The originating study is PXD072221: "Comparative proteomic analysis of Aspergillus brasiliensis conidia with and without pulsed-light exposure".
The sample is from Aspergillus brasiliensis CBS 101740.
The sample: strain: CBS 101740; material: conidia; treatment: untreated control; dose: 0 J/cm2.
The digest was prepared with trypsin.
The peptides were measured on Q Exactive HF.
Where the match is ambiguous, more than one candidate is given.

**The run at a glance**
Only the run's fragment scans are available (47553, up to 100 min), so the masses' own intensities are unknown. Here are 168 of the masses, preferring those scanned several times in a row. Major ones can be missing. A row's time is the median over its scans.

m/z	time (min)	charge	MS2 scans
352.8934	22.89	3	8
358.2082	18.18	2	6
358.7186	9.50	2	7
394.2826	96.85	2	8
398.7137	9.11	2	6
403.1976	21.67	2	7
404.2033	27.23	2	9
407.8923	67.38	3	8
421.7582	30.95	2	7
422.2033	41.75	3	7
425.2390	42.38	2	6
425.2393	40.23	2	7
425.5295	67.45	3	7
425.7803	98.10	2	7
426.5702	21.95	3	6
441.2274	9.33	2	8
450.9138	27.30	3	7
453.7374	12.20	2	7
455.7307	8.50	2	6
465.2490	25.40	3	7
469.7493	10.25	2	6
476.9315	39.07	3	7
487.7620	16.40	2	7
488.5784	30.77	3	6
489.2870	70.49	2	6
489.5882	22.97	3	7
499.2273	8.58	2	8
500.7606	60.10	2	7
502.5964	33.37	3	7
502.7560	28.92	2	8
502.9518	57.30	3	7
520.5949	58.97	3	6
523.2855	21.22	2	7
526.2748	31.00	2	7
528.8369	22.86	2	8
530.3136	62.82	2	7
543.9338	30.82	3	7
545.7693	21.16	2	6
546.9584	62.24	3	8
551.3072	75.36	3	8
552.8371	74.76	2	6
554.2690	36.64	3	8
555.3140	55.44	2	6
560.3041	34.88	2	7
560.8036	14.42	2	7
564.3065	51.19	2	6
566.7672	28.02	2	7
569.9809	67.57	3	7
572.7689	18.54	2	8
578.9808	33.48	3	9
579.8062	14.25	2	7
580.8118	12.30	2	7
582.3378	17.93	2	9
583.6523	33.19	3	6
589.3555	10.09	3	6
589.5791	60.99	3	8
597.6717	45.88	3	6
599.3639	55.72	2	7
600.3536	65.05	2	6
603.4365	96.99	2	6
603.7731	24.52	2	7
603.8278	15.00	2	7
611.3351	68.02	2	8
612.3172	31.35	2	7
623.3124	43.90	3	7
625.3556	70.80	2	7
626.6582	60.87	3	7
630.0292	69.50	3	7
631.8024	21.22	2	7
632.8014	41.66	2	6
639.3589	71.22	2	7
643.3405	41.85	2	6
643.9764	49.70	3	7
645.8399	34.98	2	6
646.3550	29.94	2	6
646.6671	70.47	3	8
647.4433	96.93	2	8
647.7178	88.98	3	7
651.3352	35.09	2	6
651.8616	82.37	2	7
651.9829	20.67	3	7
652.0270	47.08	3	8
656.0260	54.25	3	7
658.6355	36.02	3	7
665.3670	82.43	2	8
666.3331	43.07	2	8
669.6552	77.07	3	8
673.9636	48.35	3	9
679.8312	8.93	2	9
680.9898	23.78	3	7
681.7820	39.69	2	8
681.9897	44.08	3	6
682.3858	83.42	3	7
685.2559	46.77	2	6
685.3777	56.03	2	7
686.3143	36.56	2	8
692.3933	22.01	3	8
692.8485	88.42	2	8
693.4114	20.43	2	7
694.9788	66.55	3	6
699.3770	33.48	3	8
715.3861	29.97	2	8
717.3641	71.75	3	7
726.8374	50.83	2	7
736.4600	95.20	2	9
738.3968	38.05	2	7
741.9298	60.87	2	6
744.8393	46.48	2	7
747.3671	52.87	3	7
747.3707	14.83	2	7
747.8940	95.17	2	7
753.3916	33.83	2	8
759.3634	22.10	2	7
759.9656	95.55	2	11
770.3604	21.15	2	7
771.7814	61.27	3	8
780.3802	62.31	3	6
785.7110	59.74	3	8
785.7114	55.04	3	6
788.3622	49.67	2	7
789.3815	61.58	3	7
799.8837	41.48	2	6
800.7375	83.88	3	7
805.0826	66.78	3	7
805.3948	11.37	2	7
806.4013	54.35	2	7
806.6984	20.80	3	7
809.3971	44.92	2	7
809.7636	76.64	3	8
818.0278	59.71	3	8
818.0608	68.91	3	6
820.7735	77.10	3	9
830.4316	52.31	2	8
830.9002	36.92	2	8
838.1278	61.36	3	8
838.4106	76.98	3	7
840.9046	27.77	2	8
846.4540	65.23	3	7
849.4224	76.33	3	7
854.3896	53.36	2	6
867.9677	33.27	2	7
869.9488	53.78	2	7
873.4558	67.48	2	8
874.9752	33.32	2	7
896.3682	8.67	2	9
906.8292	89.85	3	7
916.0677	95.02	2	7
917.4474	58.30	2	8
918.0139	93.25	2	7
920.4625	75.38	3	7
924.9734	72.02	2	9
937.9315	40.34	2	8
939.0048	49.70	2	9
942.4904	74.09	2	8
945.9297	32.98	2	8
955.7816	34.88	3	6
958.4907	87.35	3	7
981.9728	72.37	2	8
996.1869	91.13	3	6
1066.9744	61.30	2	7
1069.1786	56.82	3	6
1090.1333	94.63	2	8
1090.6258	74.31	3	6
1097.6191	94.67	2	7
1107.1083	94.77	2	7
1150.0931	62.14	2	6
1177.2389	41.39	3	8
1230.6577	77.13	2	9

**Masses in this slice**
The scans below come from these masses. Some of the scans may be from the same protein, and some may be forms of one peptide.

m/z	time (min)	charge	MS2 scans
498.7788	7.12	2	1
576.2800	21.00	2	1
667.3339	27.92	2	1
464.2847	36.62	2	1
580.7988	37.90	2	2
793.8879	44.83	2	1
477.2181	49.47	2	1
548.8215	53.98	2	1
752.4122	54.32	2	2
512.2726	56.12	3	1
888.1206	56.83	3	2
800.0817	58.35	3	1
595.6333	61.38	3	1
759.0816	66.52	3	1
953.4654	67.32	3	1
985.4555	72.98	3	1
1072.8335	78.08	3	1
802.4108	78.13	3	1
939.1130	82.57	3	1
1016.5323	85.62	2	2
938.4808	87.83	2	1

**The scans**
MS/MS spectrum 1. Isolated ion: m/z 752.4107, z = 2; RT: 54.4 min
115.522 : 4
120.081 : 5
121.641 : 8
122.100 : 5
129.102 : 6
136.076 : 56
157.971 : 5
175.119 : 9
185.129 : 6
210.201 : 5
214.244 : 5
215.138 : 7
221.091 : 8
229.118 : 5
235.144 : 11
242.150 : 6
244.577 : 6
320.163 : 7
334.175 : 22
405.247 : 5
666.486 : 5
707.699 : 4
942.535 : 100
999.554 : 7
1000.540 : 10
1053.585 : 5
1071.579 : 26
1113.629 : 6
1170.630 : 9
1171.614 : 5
Assignments:
175.119 → y1
942.535 → y9
1071.579 → y10
334.175 → b3
185.129 → internal AL
221.091 → internal GY
229.118 → internal VE
136.076 → immonium Y
Likeliest peptide: LGYVEPSTAVQALR [0.90]

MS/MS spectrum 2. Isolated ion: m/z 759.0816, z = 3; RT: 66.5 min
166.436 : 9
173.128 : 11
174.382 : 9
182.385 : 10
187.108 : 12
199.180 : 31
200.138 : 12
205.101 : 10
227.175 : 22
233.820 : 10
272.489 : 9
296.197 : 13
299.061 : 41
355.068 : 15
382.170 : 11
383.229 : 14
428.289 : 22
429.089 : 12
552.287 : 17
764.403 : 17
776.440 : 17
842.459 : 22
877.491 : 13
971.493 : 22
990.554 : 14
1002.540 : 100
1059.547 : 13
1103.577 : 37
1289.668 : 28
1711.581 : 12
Assignments:
428.289 → y4
842.459 → y8
971.493 → y9
1002.540 → y18(2+)
764.403 → b7
877.491 → b8
990.554 → b9
Likeliest peptide: LTGNQHLILSNIEDADLPAIK [0.90]

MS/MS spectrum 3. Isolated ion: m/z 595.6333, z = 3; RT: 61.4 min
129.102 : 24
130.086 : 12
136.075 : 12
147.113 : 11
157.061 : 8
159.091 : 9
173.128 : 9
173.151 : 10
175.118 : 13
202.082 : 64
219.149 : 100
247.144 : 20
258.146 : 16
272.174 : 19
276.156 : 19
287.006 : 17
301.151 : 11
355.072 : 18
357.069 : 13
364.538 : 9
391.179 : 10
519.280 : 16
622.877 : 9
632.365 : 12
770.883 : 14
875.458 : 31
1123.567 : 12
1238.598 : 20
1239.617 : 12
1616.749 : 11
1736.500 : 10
Assignments:
147.113 → y1
276.156 → y2
391.179 → y3
519.280 → y4
632.365 → y5
875.458 → y7
1123.567 → y9
1238.598 → y10
247.144 → b2
129.102 → y1-H2O
130.086 → y1-NH3
258.146 → y2-H2O
219.149 → a2
202.082 → internal SN
301.151 → internal VSN
159.091 → immonium W
Likeliest peptide: FVSNVDTFGWLKDEK [0.99]

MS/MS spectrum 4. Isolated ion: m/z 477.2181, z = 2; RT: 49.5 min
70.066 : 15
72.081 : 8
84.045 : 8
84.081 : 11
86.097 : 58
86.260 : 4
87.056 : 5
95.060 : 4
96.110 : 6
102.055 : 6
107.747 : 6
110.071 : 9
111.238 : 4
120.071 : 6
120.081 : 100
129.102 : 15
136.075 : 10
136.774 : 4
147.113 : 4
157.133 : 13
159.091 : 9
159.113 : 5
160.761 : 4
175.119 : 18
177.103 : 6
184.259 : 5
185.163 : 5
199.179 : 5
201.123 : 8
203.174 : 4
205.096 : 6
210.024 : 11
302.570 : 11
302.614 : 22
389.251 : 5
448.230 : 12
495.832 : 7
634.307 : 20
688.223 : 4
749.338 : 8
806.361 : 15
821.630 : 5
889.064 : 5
Assignments:
175.119 → y1
448.230 → y3
634.307 → y4
749.338 → y5
806.361 → y6
205.096 → b2
177.103 → a2
86.097 → immonium L/I
120.081 → immonium F
159.091 → immonium W
Likeliest peptide: FGDWC[+57.0215]IR [0.99]

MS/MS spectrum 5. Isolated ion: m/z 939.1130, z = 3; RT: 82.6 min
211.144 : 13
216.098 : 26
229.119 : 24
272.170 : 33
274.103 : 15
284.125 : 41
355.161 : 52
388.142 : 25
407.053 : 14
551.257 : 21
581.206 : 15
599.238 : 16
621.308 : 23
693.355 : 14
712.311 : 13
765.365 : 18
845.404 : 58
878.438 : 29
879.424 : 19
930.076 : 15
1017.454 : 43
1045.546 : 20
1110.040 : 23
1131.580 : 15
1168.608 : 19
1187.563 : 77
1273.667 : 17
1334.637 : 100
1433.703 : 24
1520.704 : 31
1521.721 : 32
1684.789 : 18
Assignments:
272.170 → y2
621.308 → y4
845.404 → y6
1017.454 → y8
1187.563 → y10
1334.637 → y11
1433.703 → y12
1520.704 → y13
216.098 → b2
388.142 → b4
599.238 → b6-NH3
712.311 → b7-NH3
229.119 → internal DL
274.103 → internal TGD
Likeliest peptide: NTGDLDLSSINYSVFGLGDSHYWPR isolated at M+2 [0.90]

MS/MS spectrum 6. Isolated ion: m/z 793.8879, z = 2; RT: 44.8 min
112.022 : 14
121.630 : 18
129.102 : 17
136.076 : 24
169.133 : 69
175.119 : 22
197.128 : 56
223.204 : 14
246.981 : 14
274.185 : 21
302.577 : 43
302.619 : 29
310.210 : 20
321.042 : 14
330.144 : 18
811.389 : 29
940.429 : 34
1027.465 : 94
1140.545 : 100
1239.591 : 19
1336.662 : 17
Assignments:
175.119 → y1
274.185 → y2
811.389 → y7
940.429 → y8
1027.465 → y9
1140.545 → y10
1336.662 → y12
330.144 → b3-H2O
169.133 → internal PV-CO
197.128 → internal PV
310.210 → internal PVL
136.076 → immonium Y
Likeliest peptide: YSPVLSESYGTEVR [0.99]

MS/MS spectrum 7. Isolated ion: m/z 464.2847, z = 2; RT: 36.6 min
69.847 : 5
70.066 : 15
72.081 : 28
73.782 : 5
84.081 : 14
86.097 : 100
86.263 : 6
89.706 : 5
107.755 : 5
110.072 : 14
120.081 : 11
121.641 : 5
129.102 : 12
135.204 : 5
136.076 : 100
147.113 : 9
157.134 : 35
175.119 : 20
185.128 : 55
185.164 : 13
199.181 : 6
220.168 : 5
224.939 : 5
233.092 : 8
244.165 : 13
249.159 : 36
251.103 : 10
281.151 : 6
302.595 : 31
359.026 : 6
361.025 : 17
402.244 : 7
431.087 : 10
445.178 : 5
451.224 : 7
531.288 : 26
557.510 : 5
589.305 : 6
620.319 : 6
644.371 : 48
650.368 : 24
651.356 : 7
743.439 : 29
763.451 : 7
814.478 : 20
Assignments:
175.119 → y1
402.244 → y3
531.288 → y4
644.371 → y5
743.439 → y6
814.478 → y7
185.128 → b2
157.134 → a2
72.081 → immonium V
86.097 → immonium L/I
Likeliest peptide: IAVLEQVR [0.99]

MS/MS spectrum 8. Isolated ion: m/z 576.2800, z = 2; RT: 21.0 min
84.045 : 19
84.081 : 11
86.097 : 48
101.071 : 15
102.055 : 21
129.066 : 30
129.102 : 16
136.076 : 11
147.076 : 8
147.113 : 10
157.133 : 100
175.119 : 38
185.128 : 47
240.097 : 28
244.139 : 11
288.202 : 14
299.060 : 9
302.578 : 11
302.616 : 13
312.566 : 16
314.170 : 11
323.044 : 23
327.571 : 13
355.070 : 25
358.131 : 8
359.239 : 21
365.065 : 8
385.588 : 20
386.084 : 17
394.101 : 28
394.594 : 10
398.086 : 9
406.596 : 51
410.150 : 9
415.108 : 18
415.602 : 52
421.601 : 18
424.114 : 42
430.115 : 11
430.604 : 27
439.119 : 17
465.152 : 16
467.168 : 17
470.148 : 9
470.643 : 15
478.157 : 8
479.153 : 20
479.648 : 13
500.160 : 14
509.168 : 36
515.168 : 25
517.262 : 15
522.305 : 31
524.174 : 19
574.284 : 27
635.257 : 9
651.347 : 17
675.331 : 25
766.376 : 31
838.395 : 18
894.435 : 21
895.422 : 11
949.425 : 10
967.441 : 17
Assignments:
147.113 → y1
517.262 → y5
574.284 → y6
675.331 → y7
838.395 → y8
967.441 → y9
185.128 → b2
314.170 → b3
129.102 → y1-H2O
949.425 → y9-H2O
157.133 → a2
84.045 → immonium E-H2O
84.081 → immonium K-NH3
86.097 → immonium L/I
102.055 → immonium E
136.076 → immonium Y
Likeliest peptide: AIEYTGPSDAK [0.85] or anything else [0.15]

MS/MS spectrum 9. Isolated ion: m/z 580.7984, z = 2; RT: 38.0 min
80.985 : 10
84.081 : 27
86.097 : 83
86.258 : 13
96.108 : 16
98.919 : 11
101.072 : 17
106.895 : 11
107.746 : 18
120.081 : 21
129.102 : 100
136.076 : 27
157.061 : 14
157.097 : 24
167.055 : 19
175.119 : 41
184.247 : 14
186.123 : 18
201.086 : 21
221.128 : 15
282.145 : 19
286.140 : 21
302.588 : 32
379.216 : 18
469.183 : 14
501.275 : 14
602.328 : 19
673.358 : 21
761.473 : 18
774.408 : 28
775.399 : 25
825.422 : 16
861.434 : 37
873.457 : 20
Assignments:
175.119 → y1
602.328 → y6
673.358 → y7
774.408 → y8
861.434 → y9
201.086 → b2
282.145 → b3-H2O
Likeliest peptide: [+42.0106]-ASVSTAGEAVAR [0.99]

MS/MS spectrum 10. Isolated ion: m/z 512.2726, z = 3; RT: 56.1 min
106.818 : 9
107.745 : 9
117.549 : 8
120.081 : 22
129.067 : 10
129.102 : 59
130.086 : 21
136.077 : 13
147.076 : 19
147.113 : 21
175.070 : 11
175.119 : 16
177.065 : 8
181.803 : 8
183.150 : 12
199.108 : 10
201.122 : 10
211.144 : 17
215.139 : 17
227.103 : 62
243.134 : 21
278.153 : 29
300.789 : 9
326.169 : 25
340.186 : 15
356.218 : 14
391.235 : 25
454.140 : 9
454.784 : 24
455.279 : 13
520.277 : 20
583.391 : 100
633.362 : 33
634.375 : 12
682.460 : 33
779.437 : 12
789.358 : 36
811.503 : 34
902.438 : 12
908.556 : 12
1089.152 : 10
Assignments:
147.113 → y1
278.153 → y2
391.235 → y3
520.277 → y4
633.362 → y5
175.070 → b2
789.358 → b7
902.438 → b8
129.102 → y1-H2O
130.086 → y1-NH3
147.076 → a2
356.218 → internal EIL
Likeliest peptide: SSIKEDEILEIMK [0.99]
Probable co-eluting peptide: LPEVPIVVR, charge 2, m/z 511.32; its peaks: y1 175.119, b2 211.144, b3 340.186, y5 583.391, y6 682.460, y7 811.503, y8 908.556

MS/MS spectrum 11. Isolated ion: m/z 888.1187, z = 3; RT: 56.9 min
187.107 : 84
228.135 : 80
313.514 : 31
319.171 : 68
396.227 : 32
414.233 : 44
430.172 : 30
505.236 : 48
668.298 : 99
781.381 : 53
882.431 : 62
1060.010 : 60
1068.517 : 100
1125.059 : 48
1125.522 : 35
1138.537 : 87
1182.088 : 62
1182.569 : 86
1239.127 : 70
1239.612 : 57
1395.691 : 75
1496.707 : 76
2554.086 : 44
Assignments:
319.171 → y3
505.236 → y5
668.298 → y6
781.381 → y7
882.431 → y8
1138.537 → y11
1395.691 → y14
1068.517 → y22(2+)
1125.059 → y23(2+)
1182.088 → y24(2+)
187.107 → b2
414.233 → b4
1060.010 → y22-NH3(2+)
396.227 → b4-H2O
228.135 → internal LN
Likeliest peptide: SVLNLGGSTVTHTSGLGAQTLYADSGR [0.90]

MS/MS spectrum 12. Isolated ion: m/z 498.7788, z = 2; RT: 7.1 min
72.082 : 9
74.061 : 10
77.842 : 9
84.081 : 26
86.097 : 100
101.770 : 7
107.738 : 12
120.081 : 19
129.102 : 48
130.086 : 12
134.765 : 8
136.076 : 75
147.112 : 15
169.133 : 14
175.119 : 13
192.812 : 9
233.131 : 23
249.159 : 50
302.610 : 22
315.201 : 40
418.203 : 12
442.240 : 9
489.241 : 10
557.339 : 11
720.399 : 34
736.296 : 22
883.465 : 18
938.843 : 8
Assignments:
147.112 → y1
315.201 → y3
557.339 → y5
720.399 → y6
883.465 → y7
442.240 → y7(2+)
129.102 → y1-H2O
130.086 → y1-NH3
249.159 → a2
84.081 → immonium K-NH3
86.097 → immonium L/I
136.076 → immonium Y
Likeliest peptide: IYYNKPAK [0.99]

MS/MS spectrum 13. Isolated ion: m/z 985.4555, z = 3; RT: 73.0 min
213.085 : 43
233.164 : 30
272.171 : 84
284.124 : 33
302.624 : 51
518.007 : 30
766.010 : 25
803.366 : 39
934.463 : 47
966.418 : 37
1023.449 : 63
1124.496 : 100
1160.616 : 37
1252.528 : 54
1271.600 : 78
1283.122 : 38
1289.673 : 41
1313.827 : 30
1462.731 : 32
Assignments:
272.171 → y2
803.366 → y6
1023.449 → y8
1124.496 → y9
1271.600 → b12
213.085 → internal DP
284.124 → internal PDA
Likeliest peptide: KLTDIGLGDDQDPDAFQTGYSEWEPR isolated at M+1 [0.60] or anything else [0.40]

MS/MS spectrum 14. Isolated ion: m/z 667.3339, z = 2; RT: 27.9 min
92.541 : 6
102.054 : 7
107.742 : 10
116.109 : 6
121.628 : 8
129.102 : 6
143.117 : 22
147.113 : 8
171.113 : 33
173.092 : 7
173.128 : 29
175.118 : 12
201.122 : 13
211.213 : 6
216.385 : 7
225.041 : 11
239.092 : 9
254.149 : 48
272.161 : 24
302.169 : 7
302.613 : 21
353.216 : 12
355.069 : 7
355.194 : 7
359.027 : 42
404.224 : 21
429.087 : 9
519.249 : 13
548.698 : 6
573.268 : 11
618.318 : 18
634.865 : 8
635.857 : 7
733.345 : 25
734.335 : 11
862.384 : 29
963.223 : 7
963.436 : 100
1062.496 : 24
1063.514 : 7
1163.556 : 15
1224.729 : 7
Assignments:
175.118 → y1
404.224 → y4
519.249 → y5
618.318 → y6
733.345 → y7
862.384 → y8
963.436 → y9
1062.496 → y10
1163.556 → y11
171.113 → b2
272.161 → b3
573.268 → y11-H2O(2+)
254.149 → b3-H2O
353.216 → b4-H2O
143.117 → a2
173.092 → internal AT
173.128 → internal TV-CO
201.122 → internal TV
302.169 → internal TVT
102.054 → immonium E
Likeliest peptide: VATVTEDVDSAAR [0.99]

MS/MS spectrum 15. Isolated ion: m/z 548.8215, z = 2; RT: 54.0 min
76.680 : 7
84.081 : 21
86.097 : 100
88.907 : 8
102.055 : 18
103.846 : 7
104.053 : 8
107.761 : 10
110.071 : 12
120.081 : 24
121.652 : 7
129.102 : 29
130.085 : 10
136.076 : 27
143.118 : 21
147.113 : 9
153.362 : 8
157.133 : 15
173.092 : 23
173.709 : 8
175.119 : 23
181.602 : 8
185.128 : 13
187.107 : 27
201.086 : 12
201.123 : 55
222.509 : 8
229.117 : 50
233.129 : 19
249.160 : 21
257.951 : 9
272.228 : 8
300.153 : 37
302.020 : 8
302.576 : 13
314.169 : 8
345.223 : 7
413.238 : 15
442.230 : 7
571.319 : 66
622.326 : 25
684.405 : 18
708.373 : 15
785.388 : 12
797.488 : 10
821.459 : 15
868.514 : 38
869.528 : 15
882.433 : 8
Assignments:
175.119 → y1
345.223 → y3
571.319 → y5
684.405 → y6
797.488 → y7
868.514 → y8
229.117 → b2
300.153 → b3
413.238 → b4
201.123 → a2
157.133 → internal AL-CO
173.092 → internal EA-CO
185.128 → internal AL
201.086 → internal EA
314.169 → internal EAL
86.097 → immonium L/I
102.055 → immonium E
Likeliest peptide: VEALLPEGLR [0.99]

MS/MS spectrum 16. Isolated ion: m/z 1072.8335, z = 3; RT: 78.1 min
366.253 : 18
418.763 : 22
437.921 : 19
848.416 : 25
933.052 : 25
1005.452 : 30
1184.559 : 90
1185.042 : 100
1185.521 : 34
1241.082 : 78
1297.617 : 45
Assignments:
1005.452 → y16(2+)
1184.559 → y20(2+)
1241.082 → y21(2+)
1297.617 → y22(2+)
848.416 → b7
Likeliest peptide: SQENYLISGVDNAETLRDWNEEFQTTR isolated at M+1 [0.55] or anything else [0.45]

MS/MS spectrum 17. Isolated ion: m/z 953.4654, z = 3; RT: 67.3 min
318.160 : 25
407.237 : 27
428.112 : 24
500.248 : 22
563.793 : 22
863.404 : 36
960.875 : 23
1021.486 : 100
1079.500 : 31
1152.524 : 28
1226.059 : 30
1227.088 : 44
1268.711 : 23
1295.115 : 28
Assignments:
1021.486 → y19(2+)
1152.524 → y21(2+)
1226.059 → y22(2+)
863.404 → y23(3+)
407.237 → b4
563.793 → y10-H2O(2+)
Likeliest peptide: GVIHFFDPANSARDDAIAEEDAEVLR isolated at M+1 [0.60] or anything else [0.40]

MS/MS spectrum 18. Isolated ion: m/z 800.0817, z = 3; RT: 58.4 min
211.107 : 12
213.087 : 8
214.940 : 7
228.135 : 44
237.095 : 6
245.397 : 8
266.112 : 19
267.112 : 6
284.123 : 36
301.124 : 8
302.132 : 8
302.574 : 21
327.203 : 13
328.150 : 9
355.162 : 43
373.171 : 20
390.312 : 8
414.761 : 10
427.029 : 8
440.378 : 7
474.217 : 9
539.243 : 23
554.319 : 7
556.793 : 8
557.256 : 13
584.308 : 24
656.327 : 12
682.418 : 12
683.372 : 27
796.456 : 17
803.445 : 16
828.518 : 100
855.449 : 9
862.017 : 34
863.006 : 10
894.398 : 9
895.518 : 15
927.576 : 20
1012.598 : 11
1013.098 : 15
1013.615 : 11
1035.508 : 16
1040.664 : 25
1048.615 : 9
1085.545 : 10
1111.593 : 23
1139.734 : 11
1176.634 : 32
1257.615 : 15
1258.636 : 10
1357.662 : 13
Assignments:
803.445 → y7
1176.634 → y10
1035.508 → y19(2+)
228.135 → b2
327.203 → b3
211.107 → b2-NH3
Likeliest peptide: VQVAGDAVVDHEPLYGPTYLPR isolated at M+2 [0.60] or anything else [0.40]

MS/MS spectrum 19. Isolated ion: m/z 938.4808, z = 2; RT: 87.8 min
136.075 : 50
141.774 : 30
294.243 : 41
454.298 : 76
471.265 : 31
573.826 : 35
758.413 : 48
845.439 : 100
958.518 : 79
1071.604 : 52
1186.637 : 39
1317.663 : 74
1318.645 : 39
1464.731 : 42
Assignments:
471.265 → y5
758.413 → y8
845.439 → y9
958.518 → y10
1071.604 → y11
1186.637 → y12
1317.663 → y13
1464.731 → y14
1318.645 → b12
Likeliest peptide: WGPAFMDLLSSLSPAAGR [0.90]

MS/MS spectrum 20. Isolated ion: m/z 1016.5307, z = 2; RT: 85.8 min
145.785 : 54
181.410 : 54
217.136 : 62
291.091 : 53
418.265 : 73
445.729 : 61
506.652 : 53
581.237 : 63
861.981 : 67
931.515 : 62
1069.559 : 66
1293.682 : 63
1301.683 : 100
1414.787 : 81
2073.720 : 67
Assignments:
418.265 → y4
931.515 → y9
1301.683 → y12
1414.787 → y13
Likeliest peptide: EAETWLEQLTQNAVSIAK isolated at M+1 [0.60] or anything else [0.40]

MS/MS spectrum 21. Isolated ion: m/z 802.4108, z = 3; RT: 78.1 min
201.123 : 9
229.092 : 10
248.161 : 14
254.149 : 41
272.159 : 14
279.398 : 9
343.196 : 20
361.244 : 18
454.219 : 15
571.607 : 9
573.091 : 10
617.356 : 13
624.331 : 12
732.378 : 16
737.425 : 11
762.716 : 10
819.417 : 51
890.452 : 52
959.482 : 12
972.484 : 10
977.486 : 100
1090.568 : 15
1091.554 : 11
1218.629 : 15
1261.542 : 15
Assignments:
248.161 → y2
361.244 → y3
617.356 → y5
732.378 → y6
819.417 → y7
890.452 → y8
977.486 → y9
1090.568 → y10
1218.629 → y12
272.159 → b3
343.196 → b4
959.482 → y9-H2O
254.149 → b3-H2O
624.331 → b7-H2O
737.425 → b8-H2O
201.123 → internal IS
Likeliest peptide: GTIAEGLLDESTGAISASDQQLTK [0.90]

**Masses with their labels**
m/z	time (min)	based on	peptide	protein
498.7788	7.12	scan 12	IYYNKPAK	Sulfite reductase [NADPH] subunit beta (A0A1L9U588)
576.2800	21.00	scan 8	AIEYTGPSDAK	Sulfite reductase [NADPH] subunit beta (A0A1L9U588)
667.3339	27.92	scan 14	VATVTEDVDSAAR	Sulfite reductase [NADPH] subunit beta (A0A1L9U588)
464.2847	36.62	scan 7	IAVLEQVR	Sulfite reductase [NADPH] subunit beta (A0A1L9U588)
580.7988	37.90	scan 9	[+42.0106]-ASVSTAGEAVAR	Sulfite reductase [NADPH] subunit beta (A0A1L9U588)
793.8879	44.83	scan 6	YSPVLSESYGTEVR	Sulfite reductase [NADPH] subunit beta (A0A1L9U588)
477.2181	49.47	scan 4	FGDWC[+57.0215]IR	Sulfite reductase [NADPH] subunit beta (A0A1L9U588)
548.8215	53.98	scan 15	VEALLPEGLR	Sulfite reductase [NADPH] subunit beta (A0A1L9U588)
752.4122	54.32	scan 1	LGYVEPSTAVQALR	Sulfite reductase [NADPH] subunit beta (A0A1L9U588)
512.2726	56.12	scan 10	SSIKEDEILEIMK	Sulfite reductase [NADPH] subunit beta (A0A1L9U588)
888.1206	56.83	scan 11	SVLNLGGSTVTHTSGLGAQTLYADSGR	Sulfite reductase [NADPH] subunit beta (A0A1L9U588)
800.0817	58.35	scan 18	VQVAGDAVVDHEPLYGPTYLPR isolated at M+2 (uncertain)	Sulfite reductase [NADPH] subunit beta (A0A1L9U588), if the peptide is right
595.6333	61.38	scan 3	FVSNVDTFGWLKDEK	Sulfite reductase [NADPH] subunit beta (A0A1L9U588)
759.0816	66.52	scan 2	LTGNQHLILSNIEDADLPAIK	Sulfite reductase [NADPH] subunit beta (A0A1L9U588)
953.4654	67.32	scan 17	GVIHFFDPANSARDDAIAEEDAEVLR isolated at M+1 (uncertain)	Sulfite reductase [NADPH] subunit beta (A0A1L9U588), if the peptide is right
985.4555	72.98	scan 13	KLTDIGLGDDQDPDAFQTGYSEWEPR isolated at M+1 (uncertain)	Sulfite reductase [NADPH] subunit beta (A0A1L9U588), if the peptide is right
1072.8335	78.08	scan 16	SQENYLISGVDNAETLRDWNEEFQTTR isolated at M+1 (uncertain)	CLU1, if the peptide is right
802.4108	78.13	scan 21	GTIAEGLLDESTGAISASDQQLTK	Sulfite reductase [NADPH] subunit beta (A0A1L9U588)
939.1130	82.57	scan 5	NTGDLDLSSINYSVFGLGDSHYWPR isolated at M+2	Sulfite reductase [NADPH] subunit beta (A0A1L9U588)
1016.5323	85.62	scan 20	EAETWLEQLTQNAVSIAK isolated at M+1 (uncertain)	CLU1, if the peptide is right
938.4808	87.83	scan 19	WGPAFMDLLSSLSPAAGR	Sulfite reductase [NADPH] subunit beta (A0A1L9U588)

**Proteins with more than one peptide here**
- Scans 1, 2, 3, 4, 5, 6, 7, 8, 9, 10, 11, 12, 14, 15, 19 and 21: 16 peptides of Sulfite reductase [NADPH] subunit beta (ASPBRDRAFT_78793, A0A1L9U588). These scans cover residues 2-13, 184-223, 303-313, 368-375, 380-397, 407-420, 746-759, 855-879, 884-891, 963-986, 1264-1273, 1282-1296, 1335-1355, 1464-1476 and 1496-1502 of its 1527 residues. Scans 13, 17 and 18 may belong here too.